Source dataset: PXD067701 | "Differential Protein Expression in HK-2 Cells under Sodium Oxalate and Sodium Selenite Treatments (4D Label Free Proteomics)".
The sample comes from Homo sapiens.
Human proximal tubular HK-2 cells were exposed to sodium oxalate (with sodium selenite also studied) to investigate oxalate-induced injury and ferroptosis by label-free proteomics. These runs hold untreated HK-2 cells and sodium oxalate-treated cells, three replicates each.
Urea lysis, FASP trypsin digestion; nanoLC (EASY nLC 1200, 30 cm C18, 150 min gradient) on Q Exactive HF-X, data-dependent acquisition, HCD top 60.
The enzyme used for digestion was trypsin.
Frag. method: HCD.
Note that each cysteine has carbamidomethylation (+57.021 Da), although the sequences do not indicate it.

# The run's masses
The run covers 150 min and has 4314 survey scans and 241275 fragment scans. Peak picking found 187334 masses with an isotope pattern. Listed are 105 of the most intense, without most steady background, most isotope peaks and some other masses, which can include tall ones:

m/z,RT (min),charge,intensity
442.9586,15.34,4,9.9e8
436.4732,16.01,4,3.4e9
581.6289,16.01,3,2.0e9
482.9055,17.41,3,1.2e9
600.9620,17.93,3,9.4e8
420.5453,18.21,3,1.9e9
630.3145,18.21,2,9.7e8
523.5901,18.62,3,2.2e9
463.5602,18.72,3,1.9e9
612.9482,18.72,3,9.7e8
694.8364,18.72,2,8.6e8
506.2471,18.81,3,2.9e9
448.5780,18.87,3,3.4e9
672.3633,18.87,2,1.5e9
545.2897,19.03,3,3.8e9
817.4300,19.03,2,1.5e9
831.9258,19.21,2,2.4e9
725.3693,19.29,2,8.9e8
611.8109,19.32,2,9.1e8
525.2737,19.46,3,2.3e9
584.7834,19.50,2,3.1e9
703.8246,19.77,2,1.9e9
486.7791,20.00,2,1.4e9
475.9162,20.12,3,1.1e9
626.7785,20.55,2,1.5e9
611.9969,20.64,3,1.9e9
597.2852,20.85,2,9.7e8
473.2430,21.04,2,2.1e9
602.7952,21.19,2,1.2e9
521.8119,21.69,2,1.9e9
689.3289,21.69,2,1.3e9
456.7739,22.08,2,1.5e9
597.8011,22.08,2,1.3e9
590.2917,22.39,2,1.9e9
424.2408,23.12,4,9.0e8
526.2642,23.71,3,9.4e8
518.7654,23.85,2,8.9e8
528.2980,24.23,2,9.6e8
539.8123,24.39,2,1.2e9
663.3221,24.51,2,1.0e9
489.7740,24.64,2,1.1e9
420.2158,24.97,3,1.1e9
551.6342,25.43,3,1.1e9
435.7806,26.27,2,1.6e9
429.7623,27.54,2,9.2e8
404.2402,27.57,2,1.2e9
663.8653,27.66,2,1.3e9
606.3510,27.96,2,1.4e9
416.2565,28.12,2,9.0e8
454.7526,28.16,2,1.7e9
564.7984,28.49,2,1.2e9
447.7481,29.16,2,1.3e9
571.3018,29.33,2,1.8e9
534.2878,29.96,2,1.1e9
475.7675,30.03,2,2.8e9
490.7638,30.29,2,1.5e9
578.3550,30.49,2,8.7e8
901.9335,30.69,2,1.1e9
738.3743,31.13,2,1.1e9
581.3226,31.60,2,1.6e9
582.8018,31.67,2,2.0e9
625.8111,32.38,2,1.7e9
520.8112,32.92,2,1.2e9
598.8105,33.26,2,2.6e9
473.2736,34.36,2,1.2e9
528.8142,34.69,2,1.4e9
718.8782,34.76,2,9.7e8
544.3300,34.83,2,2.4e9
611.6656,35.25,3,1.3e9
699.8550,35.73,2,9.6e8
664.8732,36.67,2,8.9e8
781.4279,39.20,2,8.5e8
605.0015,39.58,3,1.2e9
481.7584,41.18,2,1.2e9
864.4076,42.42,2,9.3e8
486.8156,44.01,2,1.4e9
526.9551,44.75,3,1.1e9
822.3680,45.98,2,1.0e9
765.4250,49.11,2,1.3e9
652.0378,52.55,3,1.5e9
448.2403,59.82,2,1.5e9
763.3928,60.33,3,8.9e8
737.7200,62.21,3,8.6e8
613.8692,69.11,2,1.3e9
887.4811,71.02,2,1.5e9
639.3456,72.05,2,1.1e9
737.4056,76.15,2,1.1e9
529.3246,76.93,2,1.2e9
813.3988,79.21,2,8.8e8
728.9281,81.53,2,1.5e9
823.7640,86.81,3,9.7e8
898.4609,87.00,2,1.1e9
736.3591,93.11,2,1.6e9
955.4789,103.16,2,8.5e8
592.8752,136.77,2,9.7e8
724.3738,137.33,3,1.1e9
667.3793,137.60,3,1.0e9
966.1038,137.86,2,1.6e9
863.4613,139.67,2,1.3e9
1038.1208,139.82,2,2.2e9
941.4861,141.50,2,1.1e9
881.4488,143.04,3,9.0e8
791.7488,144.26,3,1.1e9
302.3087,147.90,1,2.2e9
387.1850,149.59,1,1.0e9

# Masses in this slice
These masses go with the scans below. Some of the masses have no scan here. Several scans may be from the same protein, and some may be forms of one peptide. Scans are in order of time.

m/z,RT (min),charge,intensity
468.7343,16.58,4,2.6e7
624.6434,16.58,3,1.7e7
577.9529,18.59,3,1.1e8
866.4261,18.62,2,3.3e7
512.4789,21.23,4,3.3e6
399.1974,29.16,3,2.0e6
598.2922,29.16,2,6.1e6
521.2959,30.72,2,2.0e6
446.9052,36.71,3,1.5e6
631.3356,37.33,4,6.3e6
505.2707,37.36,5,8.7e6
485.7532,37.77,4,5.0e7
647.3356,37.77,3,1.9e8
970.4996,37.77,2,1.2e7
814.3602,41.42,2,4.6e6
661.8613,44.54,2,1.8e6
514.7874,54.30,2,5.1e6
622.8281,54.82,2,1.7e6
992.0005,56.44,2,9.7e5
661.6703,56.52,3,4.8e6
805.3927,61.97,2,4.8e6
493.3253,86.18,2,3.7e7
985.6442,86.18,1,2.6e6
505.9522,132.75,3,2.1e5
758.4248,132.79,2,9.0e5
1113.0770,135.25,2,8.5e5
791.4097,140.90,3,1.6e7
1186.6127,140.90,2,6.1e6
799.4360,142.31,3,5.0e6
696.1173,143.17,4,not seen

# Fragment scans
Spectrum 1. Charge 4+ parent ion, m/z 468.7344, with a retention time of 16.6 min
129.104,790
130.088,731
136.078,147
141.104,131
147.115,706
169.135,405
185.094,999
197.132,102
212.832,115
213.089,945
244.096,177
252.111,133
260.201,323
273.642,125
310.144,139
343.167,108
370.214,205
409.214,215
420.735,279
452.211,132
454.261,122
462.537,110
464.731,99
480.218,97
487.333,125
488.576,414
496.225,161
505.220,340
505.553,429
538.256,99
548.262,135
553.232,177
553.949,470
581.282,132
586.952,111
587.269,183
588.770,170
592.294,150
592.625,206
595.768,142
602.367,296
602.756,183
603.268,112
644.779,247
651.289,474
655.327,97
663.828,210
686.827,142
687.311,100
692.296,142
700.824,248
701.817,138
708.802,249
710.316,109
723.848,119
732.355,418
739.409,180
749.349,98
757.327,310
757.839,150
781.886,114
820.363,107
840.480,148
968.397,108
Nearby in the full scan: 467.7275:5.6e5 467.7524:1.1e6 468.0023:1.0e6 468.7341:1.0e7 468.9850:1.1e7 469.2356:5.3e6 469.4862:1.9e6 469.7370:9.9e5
Sequence: PDPVHNNEETHDQVLK
Posterior probability: 0.99
Alternative assignments: -
Fragment matches: 129.10 (y1-H2O); 130.09 (y1-NH3); 147.12 (y1); 169.14 (int. PV-CO); 185.09 (a2); 197.13 (int. PV); 213.09 (b2); 244.10 (int. NE); 252.11 (int. HN); 260.20 (y2); 273.64 (b5^2+); 310.14 (b3); 343.17 (int. DQV); 370.21 (y6^2+); 409.21 (b4); 420.74 (y7^2+); 452.21 (b8^2+); 462.54 (b12^3+); 487.33 (y4); 488.58 (y12^3+); 505.22 (b13^3+); 505.55 (b13^3+ isotope); 553.95 (y14^3+); 592.29 (y15^3+); 592.63 (y15^3+ isotope); 602.37 (y5); 663.83 (y11^2+); 723.85 (y12-NH3^2+); 732.36 (y12^2+); 739.41 (y6); 757.33 (b13^2+); 781.89 (y13^2+); 840.48 (y7)

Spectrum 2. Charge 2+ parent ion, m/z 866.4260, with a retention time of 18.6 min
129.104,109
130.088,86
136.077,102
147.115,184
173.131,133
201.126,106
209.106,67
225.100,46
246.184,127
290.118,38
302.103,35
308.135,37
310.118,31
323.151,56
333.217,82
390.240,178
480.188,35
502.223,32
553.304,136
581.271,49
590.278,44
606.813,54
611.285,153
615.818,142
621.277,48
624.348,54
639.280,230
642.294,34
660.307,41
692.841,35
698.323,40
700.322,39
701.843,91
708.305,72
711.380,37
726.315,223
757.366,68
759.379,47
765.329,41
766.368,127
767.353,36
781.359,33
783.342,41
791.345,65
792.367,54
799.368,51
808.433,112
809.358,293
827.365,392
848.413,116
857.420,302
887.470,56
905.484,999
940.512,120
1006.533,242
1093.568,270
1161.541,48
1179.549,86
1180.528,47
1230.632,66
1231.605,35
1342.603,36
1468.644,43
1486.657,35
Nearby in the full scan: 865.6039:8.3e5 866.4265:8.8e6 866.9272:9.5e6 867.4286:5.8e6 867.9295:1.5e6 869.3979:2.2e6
Sequence: SLEGDHSTPPSAYGSVK
Posterior probability: 0.99
Alternative assignments: -
Fragment matches: 129.10 (y1-H2O); 130.09 (y1-NH3); 136.08 (imm(Y)); 147.12 (y1); 173.13 (a2); 201.13 (b2); 225.10 (int. HS); 246.18 (y2); 302.10 (int. EGD); 310.12 (int. GDH); 333.22 (y3); 390.24 (y4); 502.22 (b5); 553.30 (y5); 581.27 (b12-H2O^2+); 590.28 (b12^2+); 606.81 (y12-H2O^2+); 611.29 (a6); 615.82 (y12^2+); 621.28 (b6-H2O); 624.35 (y6); 639.28 (b6); 692.84 (y14-H2O^2+); 698.32 (a7); 700.32 (b14^2+); 701.84 (y14^2+); 708.31 (b7-H2O); 711.38 (y7); 726.32 (b7); 757.37 (y15-H2O^2+); 766.37 (y15^2+); 799.37 (a8); 808.43 (y8); 809.36 (b8-H2O); 827.37 (b8); 857.42 (p-H2O^2+); 887.47 (y9-H2O); 905.48 (y9); 1006.53 (y10); 1093.57 (y11); 1161.54 (b12-H2O); 1179.55 (b12); 1230.63 (y12); 1342.60 (b13); 1468.64 (b15-H2O); 1486.66 (b15)

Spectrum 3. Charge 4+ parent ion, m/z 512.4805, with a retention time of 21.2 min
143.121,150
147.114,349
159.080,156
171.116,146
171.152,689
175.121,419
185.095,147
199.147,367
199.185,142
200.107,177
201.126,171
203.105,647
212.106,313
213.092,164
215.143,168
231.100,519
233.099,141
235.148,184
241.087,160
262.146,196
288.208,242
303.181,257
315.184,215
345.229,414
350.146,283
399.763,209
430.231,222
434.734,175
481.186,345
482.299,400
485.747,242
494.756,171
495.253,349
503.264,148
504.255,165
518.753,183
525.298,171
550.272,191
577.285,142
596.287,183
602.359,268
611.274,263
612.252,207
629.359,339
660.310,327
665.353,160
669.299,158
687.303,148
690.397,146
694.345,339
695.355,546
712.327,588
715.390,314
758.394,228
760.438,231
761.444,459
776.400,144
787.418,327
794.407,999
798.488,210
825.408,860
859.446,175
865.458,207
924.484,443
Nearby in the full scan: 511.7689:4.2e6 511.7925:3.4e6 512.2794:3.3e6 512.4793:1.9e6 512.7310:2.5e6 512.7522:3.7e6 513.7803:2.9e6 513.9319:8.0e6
Sequence: ETHMMGNEEETEFHGLR
Posterior probability: 0.90
Alternative assignments: -
Fragment matches: 175.12 (y1); 203.11 (a2); 213.09 (b2-H2O); 231.10 (b2); 288.21 (y2); 315.18 (y5^2+); 345.23 (y3); 350.15 (b3-H2O); 430.23 (y7^2+); 481.19 (b4-H2O); 485.75 (y8-H2O^2+); 494.76 (y8^2+); 550.27 (y9-H2O^2+); 629.36 (y5); 758.39 (y6); 859.45 (y7)

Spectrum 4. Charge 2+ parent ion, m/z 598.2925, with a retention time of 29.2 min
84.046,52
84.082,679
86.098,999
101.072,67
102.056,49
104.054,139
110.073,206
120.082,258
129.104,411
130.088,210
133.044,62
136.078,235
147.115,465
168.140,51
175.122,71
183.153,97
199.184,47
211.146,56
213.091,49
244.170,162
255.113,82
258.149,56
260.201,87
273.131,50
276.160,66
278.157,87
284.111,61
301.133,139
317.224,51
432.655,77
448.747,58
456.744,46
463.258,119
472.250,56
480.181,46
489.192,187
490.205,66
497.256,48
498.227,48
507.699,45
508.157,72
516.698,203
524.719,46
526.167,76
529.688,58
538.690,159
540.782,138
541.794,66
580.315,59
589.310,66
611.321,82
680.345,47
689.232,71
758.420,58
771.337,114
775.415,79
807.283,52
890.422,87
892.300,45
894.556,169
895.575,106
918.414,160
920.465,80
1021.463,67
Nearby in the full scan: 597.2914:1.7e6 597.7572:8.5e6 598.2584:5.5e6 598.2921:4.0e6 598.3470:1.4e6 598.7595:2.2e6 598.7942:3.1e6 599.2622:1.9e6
Sequence: DRPEICFMK
Posterior probability: 0.98
Alternative assignments: -
Fragment matches: 84.05 (imm(E-H2O)); 84.08 (imm(K-NH3)); 86.10 (imm(L/I)); 102.06 (imm(E)); 104.05 (imm(M)); 120.08 (imm(F)); 129.10 (y1-H2O); 130.09 (y1-NH3); 133.04 (imm(C(cam))); 147.12 (y1); 255.11 (b2-NH3); 278.16 (y2); 498.23 (b4); 540.78 (y8^2+); 611.32 (b5); 771.34 (b6); 890.42 (a7); 918.41 (b7)

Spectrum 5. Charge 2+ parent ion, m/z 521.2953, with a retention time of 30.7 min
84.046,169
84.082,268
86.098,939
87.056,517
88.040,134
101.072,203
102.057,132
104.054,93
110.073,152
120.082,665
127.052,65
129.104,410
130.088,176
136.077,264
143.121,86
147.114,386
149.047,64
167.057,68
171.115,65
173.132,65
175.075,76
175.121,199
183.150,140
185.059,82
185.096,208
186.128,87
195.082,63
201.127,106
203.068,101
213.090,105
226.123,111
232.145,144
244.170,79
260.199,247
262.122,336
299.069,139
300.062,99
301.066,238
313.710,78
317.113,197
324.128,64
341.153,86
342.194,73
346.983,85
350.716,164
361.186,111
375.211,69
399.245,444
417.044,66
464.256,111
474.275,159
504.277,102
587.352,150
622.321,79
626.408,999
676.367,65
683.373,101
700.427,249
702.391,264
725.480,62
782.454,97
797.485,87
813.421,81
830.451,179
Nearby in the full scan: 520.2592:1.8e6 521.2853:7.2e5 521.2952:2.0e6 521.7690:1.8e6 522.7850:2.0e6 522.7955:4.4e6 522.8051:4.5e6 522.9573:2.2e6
Sequence: DSNVPQIIR
Posterior probability: 0.95
Alternative assignments: -
Fragment matches: 84.05 (imm(Q-NH3)); 86.10 (imm(L/I)); 87.06 (imm(N)); 88.04 (a1); 101.07 (imm(Q)); 175.08 (a2); 175.12 (y1); 185.06 (b2-H2O); 203.07 (b2); 313.71 (y5^2+); 317.11 (b3); 626.41 (y5); 725.48 (y6)

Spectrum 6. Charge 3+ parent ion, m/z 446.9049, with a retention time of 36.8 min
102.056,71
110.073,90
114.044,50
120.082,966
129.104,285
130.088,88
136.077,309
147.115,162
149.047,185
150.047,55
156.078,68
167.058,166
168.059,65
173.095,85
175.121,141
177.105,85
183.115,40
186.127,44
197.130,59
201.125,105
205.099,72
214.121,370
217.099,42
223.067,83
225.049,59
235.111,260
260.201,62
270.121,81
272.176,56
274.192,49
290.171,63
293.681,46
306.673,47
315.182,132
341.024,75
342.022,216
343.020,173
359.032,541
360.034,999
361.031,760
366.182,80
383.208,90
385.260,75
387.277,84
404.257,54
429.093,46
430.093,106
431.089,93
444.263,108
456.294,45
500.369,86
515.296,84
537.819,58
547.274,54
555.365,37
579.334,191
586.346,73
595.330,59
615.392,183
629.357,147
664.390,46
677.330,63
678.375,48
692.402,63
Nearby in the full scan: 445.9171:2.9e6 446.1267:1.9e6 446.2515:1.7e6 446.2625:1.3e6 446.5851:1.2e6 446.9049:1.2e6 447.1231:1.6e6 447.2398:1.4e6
Sequence: DLHPDVFATAPR
Posterior probability: 0.65
Alternative assignments: -
Fragment matches: 110.07 (imm(H)); 120.08 (imm(F)); 175.12 (y1); 201.13 (a2); 214.12 (y4-NH3^2+); 272.18 (y2); 366.18 (b3); 444.26 (y4); 515.30 (y5); 547.27 (y10-NH3^2+); 677.33 (b6)

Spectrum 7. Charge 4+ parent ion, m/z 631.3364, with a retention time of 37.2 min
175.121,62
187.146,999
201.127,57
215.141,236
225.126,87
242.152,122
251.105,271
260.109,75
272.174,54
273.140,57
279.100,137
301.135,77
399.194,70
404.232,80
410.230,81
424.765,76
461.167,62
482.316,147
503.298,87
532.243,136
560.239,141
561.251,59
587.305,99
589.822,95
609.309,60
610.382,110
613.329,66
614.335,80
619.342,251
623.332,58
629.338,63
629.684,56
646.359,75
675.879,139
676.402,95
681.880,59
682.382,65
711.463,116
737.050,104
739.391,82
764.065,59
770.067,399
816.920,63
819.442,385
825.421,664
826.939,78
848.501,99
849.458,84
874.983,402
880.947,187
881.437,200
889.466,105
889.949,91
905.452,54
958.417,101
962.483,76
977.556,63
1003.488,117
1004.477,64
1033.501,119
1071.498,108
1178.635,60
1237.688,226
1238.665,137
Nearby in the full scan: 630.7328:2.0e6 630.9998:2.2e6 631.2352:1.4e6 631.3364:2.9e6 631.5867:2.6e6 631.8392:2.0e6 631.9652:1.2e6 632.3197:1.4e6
Sequence: TIVCYHPSVDIPYEHTKPIPR
Posterior probability: 0.99
Alternative assignments: -
Fragment matches: 175.12 (y1); 187.15 (a2); 215.14 (b2); 272.17 (y2); 399.19 (int. PSVD); 424.77 (y7^2+); 461.17 (int. CYH); 482.32 (y4); 560.24 (int. VCYH); 619.34 (y10^2+); 629.34 (y16^3+); 675.88 (y11^2+); 711.46 (y6); 737.05 (y18^3+); 770.07 (y19^3+); 874.98 (y15^2+); 977.56 (y8); 1237.69 (y10)

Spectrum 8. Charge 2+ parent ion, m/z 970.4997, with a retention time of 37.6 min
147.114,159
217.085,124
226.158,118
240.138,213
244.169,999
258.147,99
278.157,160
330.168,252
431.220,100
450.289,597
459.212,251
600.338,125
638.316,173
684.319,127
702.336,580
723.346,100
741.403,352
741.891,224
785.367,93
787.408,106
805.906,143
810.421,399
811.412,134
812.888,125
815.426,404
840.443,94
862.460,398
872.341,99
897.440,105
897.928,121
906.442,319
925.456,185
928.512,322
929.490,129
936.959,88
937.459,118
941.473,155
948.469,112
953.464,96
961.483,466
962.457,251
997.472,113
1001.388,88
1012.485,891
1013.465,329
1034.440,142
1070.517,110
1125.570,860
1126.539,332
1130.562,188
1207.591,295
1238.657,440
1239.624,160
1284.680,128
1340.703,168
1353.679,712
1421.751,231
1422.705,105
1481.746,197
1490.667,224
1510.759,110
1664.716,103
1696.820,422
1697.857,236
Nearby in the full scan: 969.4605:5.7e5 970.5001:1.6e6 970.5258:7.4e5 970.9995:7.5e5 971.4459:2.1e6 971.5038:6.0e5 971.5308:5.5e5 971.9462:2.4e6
Sequence: TDLEKDIISDTSGDFRK
Posterior probability: 0.99
Alternative assignments: -
Fragment matches: 147.11 (y1); 217.09 (b2); 240.14 (int. EK-H2O); 258.15 (int. EK); 330.17 (b3); 431.22 (a4); 450.29 (y3); 459.21 (b4); 684.32 (b6-H2O); 702.34 (b6); 741.40 (y13^2+); 805.91 (y14^2+); 810.42 (y7); 815.43 (b7); 862.46 (y15^2+); 897.44 (b16^2+); 925.46 (y8); 928.51 (b8); 961.48 (p-H2O^2+); 1012.49 (y9); 1125.57 (y10); 1130.56 (b10); 1238.66 (y11); 1353.68 (y12)

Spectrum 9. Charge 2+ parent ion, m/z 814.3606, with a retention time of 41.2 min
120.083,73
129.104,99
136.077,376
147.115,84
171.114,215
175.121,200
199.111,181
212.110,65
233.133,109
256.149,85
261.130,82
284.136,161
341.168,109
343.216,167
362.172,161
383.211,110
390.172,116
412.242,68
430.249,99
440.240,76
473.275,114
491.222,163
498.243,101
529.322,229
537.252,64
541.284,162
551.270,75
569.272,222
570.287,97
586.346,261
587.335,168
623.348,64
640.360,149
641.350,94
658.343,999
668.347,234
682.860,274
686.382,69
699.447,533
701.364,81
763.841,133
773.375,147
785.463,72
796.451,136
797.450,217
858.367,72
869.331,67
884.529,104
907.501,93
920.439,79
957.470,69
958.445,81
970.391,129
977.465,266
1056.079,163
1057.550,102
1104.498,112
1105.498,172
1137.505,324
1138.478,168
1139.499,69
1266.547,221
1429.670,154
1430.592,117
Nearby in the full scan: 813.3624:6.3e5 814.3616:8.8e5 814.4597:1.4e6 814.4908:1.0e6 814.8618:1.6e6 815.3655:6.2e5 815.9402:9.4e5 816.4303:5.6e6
Sequence: TPYECGFDPMSPAR
Posterior probability: 0.99
Alternative assignments: -
Fragment matches: 120.08 (imm(F)); 136.08 (imm(Y)); 171.11 (a2); 175.12 (y1); 199.11 (b2); 343.22 (y3); 362.17 (b3); 390.17 (int. PYE); 412.24 (y4-H2O); 430.25 (y4); 491.22 (b4); 658.34 (y6); 763.84 (y13^2+); 773.38 (y7); 920.44 (y8); 970.39 (b8); 977.47 (y9); 1137.51 (y10); 1266.55 (y11)

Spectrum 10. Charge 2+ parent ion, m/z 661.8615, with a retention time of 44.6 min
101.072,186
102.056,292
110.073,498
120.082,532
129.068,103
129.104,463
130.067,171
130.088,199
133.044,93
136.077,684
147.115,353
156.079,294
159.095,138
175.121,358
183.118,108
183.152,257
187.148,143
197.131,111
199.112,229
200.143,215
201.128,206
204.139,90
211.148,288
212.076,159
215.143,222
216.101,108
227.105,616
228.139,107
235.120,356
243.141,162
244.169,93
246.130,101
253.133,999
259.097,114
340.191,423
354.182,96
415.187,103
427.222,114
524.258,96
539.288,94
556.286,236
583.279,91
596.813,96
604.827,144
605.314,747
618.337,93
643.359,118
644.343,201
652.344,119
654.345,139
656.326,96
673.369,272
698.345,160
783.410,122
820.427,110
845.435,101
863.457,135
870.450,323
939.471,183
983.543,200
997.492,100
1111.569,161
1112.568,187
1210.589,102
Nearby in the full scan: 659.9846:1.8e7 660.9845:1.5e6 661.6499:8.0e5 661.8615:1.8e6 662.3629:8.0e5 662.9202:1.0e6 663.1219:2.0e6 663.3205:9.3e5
Sequence: IPEISNITTTPH
Posterior probability: 0.99
Alternative assignments: -
Fragment matches: 102.06 (imm(E)); 110.07 (imm(H)); 156.08 (y1); 183.15 (a2); 211.15 (b2); 235.12 (y2-H2O); 253.13 (y2); 340.19 (b3); 354.18 (y3); 427.22 (int. PEIS); 556.29 (y5); 605.31 (y11^2+); 654.35 (b6); 783.41 (y7); 870.45 (y8); 1112.57 (y10)

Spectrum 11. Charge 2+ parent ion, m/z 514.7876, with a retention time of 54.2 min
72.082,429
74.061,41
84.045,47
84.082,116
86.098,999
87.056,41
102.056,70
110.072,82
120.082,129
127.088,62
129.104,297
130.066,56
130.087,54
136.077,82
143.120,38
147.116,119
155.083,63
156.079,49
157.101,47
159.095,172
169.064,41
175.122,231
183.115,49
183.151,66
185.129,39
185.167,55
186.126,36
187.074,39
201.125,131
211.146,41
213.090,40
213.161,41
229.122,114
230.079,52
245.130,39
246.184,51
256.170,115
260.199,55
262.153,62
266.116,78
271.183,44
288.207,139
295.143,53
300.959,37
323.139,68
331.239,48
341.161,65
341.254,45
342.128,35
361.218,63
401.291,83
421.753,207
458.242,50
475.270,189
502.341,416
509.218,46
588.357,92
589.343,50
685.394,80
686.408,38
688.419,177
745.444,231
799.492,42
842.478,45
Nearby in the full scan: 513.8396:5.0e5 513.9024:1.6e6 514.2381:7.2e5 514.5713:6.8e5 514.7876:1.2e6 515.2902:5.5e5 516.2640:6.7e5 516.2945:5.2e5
Sequence: EGPGWTILR
Posterior probability: 0.99
Alternative assignments: -
Fragment matches: 74.06 (imm(T)); 84.05 (imm(E-H2O)); 86.10 (imm(L/I)); 102.06 (a1); 127.09 (int. GP-CO); 155.08 (int. GP); 159.10 (imm(W)); 169.06 (b2-H2O); 175.12 (y1); 187.07 (b2); 266.12 (b3-H2O); 271.18 (y2-NH3); 288.21 (y2); 323.14 (b4-H2O); 401.29 (y3); 421.75 (y7^2+); 458.24 (int. GWTI); 502.34 (y4); 509.22 (b5-H2O); 688.42 (y5); 745.44 (y6)

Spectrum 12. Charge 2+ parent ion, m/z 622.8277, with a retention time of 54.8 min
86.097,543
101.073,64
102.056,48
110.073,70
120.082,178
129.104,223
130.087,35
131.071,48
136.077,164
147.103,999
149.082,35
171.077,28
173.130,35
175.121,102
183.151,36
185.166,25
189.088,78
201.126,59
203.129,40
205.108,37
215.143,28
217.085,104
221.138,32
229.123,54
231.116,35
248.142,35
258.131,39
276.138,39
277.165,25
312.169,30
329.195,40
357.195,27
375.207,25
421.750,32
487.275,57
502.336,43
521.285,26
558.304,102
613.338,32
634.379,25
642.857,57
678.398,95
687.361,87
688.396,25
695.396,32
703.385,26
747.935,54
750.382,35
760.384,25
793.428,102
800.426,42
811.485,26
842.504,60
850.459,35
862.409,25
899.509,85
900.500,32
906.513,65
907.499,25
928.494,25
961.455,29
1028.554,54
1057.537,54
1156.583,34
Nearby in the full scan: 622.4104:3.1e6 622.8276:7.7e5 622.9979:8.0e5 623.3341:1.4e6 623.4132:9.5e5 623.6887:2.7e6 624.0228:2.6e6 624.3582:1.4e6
Against scan 11, this peptide measures about 216.08 Da heavier. The peaks in common include that scan's y1, y4 and y7^2+.
Sequence: SEEGPGWTILR
Posterior probability: 0.95
Alternative assignments: -
Fragment matches: 86.10 (imm(L/I)); 102.06 (imm(E)); 175.12 (y1); 189.09 (a2); 217.09 (b2); 421.75 (y7^2+); 502.34 (y4); 842.50 (y7); 899.51 (y8); 1028.55 (y9)

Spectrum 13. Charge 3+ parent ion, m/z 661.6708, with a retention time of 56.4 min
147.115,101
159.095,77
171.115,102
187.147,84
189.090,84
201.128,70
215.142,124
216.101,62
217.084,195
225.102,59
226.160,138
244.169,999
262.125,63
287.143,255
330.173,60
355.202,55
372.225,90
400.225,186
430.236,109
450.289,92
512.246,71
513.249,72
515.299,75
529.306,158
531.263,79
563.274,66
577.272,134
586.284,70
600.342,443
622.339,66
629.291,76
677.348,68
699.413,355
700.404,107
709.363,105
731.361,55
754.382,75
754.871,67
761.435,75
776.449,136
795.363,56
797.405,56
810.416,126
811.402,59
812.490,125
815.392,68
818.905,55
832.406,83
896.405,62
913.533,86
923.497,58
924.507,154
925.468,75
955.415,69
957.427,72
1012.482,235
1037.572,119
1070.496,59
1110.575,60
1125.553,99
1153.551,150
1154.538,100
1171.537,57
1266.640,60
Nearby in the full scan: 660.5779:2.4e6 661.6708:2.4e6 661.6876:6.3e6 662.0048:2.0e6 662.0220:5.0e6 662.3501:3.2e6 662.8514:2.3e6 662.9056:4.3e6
Against scan 8, this peptide measures about 43.01 Da heavier. The peaks in common include scan 8's b2, b3, y1, y3, y7, y9 and y10.
Sequence: TDLEK[Carbamyl]DIISDTSGDFRK
Posterior probability: 0.90
Alternative assignments: -
Fragment matches: 147.12 (y1); 189.09 (a2); 217.08 (b2); 330.17 (b3); 450.29 (y3); 563.27 (y10^2+); 622.34 (y5); 629.29 (b11-NH3^2+); 677.35 (y12^2+); 709.36 (y6); 754.38 (y13-NH3^2+); 810.42 (y7); 818.91 (y14-NH3^2+); 1012.48 (y9); 1125.55 (y10)

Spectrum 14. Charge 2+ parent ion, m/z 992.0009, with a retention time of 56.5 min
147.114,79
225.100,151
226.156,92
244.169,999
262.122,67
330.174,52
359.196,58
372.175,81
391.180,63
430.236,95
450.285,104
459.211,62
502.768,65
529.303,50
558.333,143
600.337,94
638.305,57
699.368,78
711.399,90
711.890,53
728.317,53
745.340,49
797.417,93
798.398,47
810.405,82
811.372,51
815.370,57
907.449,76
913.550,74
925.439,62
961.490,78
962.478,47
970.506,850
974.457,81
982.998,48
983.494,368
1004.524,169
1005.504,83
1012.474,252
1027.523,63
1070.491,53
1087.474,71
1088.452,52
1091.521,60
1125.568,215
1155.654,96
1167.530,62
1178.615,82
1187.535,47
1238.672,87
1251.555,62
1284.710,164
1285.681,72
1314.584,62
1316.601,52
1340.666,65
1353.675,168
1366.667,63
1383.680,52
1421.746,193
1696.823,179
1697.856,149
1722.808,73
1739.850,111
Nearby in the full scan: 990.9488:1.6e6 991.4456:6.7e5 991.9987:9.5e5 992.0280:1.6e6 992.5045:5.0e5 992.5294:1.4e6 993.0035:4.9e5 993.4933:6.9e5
Same neutral mass as scan 13, in a different charge state and at about the same time. Recurring here: scan 13's y1, y3, y9 and y10.
Sequence: TDLEK[Carbamyl]DIISDTSGDFRK
Posterior probability: 0.90
Alternative assignments: -
Fragment matches: 147.11 (y1); 450.29 (y3); 459.21 (b4); 728.32 (b6-NH3); 745.34 (b6); 925.44 (y8); 1012.47 (y9); 1125.57 (y10); 1353.68 (y12)

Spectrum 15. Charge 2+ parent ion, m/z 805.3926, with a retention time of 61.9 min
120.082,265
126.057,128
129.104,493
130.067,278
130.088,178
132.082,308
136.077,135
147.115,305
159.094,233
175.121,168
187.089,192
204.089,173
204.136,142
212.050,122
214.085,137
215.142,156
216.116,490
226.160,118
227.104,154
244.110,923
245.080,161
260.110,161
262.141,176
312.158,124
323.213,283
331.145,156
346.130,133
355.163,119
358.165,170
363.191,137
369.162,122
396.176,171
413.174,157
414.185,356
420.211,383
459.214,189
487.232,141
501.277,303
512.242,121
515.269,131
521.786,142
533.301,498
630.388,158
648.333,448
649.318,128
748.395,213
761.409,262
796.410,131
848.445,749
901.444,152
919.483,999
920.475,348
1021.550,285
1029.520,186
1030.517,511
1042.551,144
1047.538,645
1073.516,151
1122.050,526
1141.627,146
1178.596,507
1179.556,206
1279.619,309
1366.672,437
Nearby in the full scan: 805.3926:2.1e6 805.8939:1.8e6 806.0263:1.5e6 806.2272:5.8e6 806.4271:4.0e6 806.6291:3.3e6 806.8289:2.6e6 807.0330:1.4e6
Sequence: GWSTMQASLDLGTDK
Posterior probability: 0.99
Alternative assignments: -
Fragment matches: 129.10 (y1-H2O); 130.09 (y1-NH3); 147.12 (y1); 159.09 (imm(W)); 216.12 (a2); 244.11 (b2); 260.11 (int. MQ); 262.14 (y2); 331.15 (b3); 363.19 (y3); 414.19 (b4-H2O); 420.21 (y4); 515.27 (y10-H2O^2+); 533.30 (y5); 648.33 (y6); 761.41 (y7); 848.45 (y8); 919.48 (y9); 1029.52 (y10-H2O); 1030.52 (y10-NH3); 1047.54 (y10); 1178.60 (y11); 1279.62 (y12); 1366.67 (y13)

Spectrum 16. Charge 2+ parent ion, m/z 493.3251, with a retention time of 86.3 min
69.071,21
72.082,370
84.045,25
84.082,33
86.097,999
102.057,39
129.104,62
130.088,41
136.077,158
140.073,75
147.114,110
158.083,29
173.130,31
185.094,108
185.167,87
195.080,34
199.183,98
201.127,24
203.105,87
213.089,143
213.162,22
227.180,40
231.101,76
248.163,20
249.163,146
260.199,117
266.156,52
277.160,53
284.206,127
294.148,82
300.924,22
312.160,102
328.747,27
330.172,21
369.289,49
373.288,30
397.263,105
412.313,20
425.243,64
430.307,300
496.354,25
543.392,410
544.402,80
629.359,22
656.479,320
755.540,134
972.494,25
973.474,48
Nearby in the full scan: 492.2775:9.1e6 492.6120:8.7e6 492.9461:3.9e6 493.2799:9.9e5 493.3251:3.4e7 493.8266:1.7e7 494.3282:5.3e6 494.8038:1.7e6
Sequence: ETVILGLLK
Posterior probability: 0.99
Alternative assignments: -
Fragment matches: 72.08 (imm(V)); 84.05 (imm(E-H2O)); 84.08 (imm(K-NH3)); 86.10 (imm(L/I)); 102.06 (a1); 129.10 (y1-H2O); 130.09 (y1-NH3); 147.11 (y1); 173.13 (int. TV-CO); 185.17 (int. VI-CO); 199.18 (int. IL-CO); 201.13 (int. TV); 203.11 (a2); 213.09 (b2-H2O); 213.16 (int. VI); 227.18 (int. IL); 231.10 (b2); 260.20 (y2); 312.16 (b3-H2O); 328.75 (y6^2+); 330.17 (b3); 373.29 (y3); 425.24 (b4-H2O); 430.31 (y4); 543.39 (y5); 656.48 (y6); 755.54 (y7)

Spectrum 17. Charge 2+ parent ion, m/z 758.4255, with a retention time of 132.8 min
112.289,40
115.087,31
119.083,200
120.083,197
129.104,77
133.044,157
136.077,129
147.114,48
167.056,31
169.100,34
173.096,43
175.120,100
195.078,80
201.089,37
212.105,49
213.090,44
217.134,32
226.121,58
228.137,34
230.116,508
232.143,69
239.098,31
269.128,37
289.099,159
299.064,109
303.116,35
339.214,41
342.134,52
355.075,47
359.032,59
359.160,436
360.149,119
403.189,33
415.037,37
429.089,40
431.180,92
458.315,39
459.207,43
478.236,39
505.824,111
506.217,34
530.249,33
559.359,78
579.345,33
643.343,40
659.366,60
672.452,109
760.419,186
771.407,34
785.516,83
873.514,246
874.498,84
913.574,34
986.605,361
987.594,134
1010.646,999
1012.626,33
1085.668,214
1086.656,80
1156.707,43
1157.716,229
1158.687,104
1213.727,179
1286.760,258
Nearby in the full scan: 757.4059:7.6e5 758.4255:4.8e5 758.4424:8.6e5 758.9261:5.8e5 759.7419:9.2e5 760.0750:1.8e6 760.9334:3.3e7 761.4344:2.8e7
Sequence: AACGAVLLTELLER
Posterior probability: 0.99
Alternative assignments: -
Fragment matches: 115.09 (a2); 133.04 (imm(C(cam))); 175.12 (y1); 228.14 (int. GAV); 289.10 (int. ACG); 303.12 (b3); 431.18 (b5); 530.25 (b6); 659.37 (y5); 760.42 (y6); 873.51 (y7); 986.61 (y8); 1085.67 (y9); 1156.71 (y10); 1213.73 (y11)
Likely interfering peptide: TQEFPQILTLIGR (2+), giving 230.12 (b2); 232.14 (y2); 359.16 (b3); 458.32 (y4); 559.36 (y5); 672.45 (y6); 1010.65 (y9); 1157.72 (y10); 1286.76 (y11)

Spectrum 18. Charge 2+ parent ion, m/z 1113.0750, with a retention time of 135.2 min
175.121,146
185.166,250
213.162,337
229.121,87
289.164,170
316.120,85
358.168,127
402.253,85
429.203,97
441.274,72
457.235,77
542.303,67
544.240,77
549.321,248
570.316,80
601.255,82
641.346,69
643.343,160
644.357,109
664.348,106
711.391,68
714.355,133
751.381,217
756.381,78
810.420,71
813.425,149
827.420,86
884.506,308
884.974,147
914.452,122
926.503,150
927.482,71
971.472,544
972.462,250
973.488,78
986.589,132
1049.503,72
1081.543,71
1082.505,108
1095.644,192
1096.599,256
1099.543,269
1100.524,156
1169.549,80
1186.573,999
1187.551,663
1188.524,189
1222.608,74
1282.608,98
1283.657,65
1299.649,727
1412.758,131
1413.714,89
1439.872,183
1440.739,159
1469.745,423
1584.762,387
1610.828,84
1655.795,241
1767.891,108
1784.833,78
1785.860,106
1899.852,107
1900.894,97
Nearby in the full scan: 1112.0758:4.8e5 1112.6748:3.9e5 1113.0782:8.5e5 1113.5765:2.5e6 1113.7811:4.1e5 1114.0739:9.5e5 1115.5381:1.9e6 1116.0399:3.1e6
Sequence: LVLDEADGLLSQGYSDFINR
Posterior probability: 0.99
Alternative assignments: -
Fragment matches: 175.12 (y1); 185.17 (a2); 213.16 (b2); 229.12 (int. LD); 289.16 (y2); 402.25 (y3); 429.20 (int. LDEA); 441.27 (b4); 457.24 (int. VLDE); 549.32 (y4); 570.32 (b5); 641.35 (b6); 664.35 (y5); 751.38 (y6); 756.38 (b7); 914.45 (y7); 926.50 (b9); 971.47 (y8); 1082.51 (y9-NH3); 1099.54 (y9); 1169.55 (y10-NH3); 1186.57 (y10); 1282.61 (y11-NH3); 1299.65 (y11); 1469.75 (y13); 1584.76 (y14); 1655.80 (y15); 1784.83 (y16); 1899.85 (y17)

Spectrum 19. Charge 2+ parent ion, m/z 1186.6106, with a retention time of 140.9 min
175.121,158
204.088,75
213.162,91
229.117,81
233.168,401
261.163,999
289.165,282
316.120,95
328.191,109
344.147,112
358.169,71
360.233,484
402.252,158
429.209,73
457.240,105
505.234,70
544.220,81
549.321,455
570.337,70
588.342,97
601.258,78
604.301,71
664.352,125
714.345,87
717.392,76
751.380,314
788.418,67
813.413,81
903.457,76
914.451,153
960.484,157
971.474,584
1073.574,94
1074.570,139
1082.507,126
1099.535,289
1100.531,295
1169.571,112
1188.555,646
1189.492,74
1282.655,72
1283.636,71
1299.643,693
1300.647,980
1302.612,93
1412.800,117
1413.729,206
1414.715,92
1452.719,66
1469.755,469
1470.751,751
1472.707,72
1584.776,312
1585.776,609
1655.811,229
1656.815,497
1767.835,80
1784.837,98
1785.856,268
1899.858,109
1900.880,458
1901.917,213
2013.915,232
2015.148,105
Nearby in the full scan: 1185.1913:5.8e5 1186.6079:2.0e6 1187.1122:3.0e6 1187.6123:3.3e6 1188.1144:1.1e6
Against scan 18, the neutral mass is about 147.07 Da heavier. Recurring here: that scan's y8, y9, y11, y13, y14, y15, y16 and y17. Moved by the same mass: scan 18's b2 to 360.23 (b3 here), b4 to 588.34 (b5 here), b5 to 717.39 (b6 here), b6 to 788.42 (b7 here), b7 to 903.46 (b8 here).
Sequence: FLVLDEADGLLSQGYSDFINR
Posterior probability: 0.99
Alternative assignments: -
Fragment matches: 175.12 (y1); 213.16 (int. LV); 233.17 (a2); 261.16 (b2); 289.17 (y2); 316.12 (int. DEA); 328.19 (int. VLD); 360.23 (b3); 402.25 (y3); 549.32 (y4); 570.34 (b5-H2O); 588.34 (b5); 664.35 (y5); 717.39 (b6); 751.38 (y6); 788.42 (b7); 903.46 (b8); 914.45 (y7); 960.48 (b9); 971.47 (y8); 1073.57 (b10); 1082.51 (y9-NH3); 1099.54 (y9); 1100.53 (y9 isotope); 1299.64 (y11); 1300.65 (y11 isotope); 1452.72 (y13-NH3); 1469.76 (y13); 1470.75 (y13 isotope); 1584.78 (y14); 1655.81 (y15); 1767.84 (y16-NH3); 1784.84 (y16); 1899.86 (y17)

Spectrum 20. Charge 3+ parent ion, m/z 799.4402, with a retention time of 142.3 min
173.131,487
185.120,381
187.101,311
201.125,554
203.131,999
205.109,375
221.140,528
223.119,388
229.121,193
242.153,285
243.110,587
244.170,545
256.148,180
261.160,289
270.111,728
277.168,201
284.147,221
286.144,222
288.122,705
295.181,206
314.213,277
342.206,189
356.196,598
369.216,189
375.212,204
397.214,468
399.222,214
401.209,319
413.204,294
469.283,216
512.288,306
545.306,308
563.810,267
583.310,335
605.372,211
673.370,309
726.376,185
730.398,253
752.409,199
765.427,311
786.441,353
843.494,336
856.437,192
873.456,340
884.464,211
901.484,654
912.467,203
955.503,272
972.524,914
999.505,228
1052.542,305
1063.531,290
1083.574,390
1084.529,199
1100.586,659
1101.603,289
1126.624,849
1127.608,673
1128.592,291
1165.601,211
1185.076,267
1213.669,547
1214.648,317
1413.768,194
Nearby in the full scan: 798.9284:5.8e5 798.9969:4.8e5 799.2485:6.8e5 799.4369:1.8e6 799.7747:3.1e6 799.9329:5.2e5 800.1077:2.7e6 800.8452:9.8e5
Sequence: ASELPVSEVASILQADLQNGLNK
Posterior probability: 0.99
Alternative assignments: -
Fragment matches: 261.16 (y2); 270.11 (b3-H2O); 288.12 (b3); 314.21 (int. SIL); 356.20 (int. LQN); 401.21 (b4); 545.31 (y5); 673.37 (y6); 786.44 (y7); 884.46 (y8-NH3); 901.48 (y8); 912.47 (b9); 955.50 (y9-NH3); 972.52 (y9); 1052.54 (b11-H2O); 1083.57 (y10-NH3); 1100.59 (y10); 1165.60 (b12-H2O); 1213.67 (y11); 1413.77 (y13)

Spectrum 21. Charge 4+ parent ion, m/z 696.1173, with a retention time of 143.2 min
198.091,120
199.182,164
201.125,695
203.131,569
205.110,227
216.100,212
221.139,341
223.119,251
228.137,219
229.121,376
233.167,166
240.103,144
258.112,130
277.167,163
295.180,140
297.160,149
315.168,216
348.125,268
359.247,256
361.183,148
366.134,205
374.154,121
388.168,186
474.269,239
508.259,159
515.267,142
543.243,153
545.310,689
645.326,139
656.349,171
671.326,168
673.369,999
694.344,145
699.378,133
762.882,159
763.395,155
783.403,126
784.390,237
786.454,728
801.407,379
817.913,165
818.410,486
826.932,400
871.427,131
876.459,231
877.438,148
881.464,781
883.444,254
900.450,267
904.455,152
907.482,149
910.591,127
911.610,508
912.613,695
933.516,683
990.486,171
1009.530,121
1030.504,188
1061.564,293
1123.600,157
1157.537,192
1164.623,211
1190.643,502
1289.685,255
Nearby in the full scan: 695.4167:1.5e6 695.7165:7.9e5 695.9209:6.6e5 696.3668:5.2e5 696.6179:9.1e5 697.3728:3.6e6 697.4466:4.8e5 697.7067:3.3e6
Sequence: DLENAFLNLVQCIQNKPLYFADR
Posterior probability: 0.99
Alternative assignments: -
Fragment matches: 201.13 (a2); 229.12 (b2); 361.18 (y3); 388.17 (int. VQC); 508.26 (y4); 543.24 (b5); 671.33 (y5); 762.88 (y12^2+); 784.39 (y6); 817.91 (y13-H2O^2+); 818.41 (y13-NH3^2+); 826.93 (y13^2+); 876.46 (y14^2+); 881.46 (y7); 990.49 (b17-H2O^2+); 1009.53 (y8); 1030.50 (b9); 1123.60 (y9)

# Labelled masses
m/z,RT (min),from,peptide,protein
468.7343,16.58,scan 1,PDPVHNNEETHDQVLK,MRPL42
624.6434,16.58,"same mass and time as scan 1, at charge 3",PDPVHNNEETHDQVLK,MRPL42
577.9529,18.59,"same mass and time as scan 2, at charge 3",SLEGDHSTPPSAYGSVK,ANXA2 (or a close relative)
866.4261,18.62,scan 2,SLEGDHSTPPSAYGSVK,ANXA2 (or a close relative)
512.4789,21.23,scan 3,ETHMMGNEEETEFHGLR,RIOX2
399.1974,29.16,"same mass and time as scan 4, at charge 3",DRPEICFMK,ATP2C1
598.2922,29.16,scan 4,DRPEICFMK,ATP2C1
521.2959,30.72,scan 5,DSNVPQIIR,ANAPC1
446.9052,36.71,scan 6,DLHPDVFATAPR (uncertain),"MRPL4, if the peptide is right"
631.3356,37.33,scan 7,TIVCYHPSVDIPYEHTKPIPR,MRPL42
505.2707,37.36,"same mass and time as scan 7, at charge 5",TIVCYHPSVDIPYEHTKPIPR,MRPL42
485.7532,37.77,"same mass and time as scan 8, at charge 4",TDLEKDIISDTSGDFRK,ANXA2 (or a close relative)
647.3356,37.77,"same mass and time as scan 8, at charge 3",TDLEKDIISDTSGDFRK,ANXA2 (or a close relative)
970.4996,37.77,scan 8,TDLEKDIISDTSGDFRK,ANXA2 (or a close relative)
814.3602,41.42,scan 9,TPYECGFDPMSPAR,MT-ND3
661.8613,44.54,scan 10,IPEISNITTTPH,SLC15A4
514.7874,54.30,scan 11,EGPGWTILR,RRP15
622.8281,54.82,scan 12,SEEGPGWTILR,RRP15
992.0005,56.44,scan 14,TDLEK[Carbamyl]DIISDTSGDFRK,ANXA2 (or a close relative)
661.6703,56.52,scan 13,TDLEK[Carbamyl]DIISDTSGDFRK,ANXA2 (or a close relative)
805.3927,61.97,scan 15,GWSTMQASLDLGTDK,DDX1
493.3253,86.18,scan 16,ETVILGLLK,ANXA2 (or a close relative)
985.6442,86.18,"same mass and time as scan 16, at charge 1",ETVILGLLK,ANXA2 (or a close relative)
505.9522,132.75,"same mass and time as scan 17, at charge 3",AACGAVLLTELLER,SLC15A4
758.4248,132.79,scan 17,AACGAVLLTELLER,SLC15A4
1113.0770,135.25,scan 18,LVLDEADGLLSQGYSDFINR,DDX1
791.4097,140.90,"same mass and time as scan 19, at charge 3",FLVLDEADGLLSQGYSDFINR,DDX1
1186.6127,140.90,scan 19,FLVLDEADGLLSQGYSDFINR,DDX1
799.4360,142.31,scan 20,ASELPVSEVASILQADLQNGLNK,ATP2C1
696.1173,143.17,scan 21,DLENAFLNLVQCIQNKPLYFADR,ANXA2

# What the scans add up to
- Scans 1 and 7: 2 peptides of Large ribosomal subunit protein mL42 (MRPL42, Q9Y6G3). These scans cover residues 57-93 of its 142 residues.
- Scans 2, 8, 13, 14, 16 and 21: 4 peptides of Annexin A2 (ANXA2, P07355). These scans cover residues 12-28, 96-104, 153-169 and 251-273 of its 339 residues. 3 of the peptides could also come from a close relative.
- Scans 4 and 20: 2 peptides of Calcium-transporting ATPase type 2C member 1 (ATP2C1, P98194). These scans cover residues 26-48 and 472-480 of its 919 residues.
- Scans 10 and 17: 2 peptides of Solute carrier family 15 member 4 (SLC15A4, Q8N697). These scans cover residues 35-48 and 351-362 of its 577 residues.
- Scans 11 and 12: 2 peptides of RRP15-like protein (RRP15, Q9Y3B9). These scans cover residues 240-250 of its 282 residues.
- Scans 15, 18 and 19: 3 peptides of ATP-dependent RNA helicase DDX1 (DDX1, Q92499). These scans cover residues 148-162 and 366-386 of its 740 residues.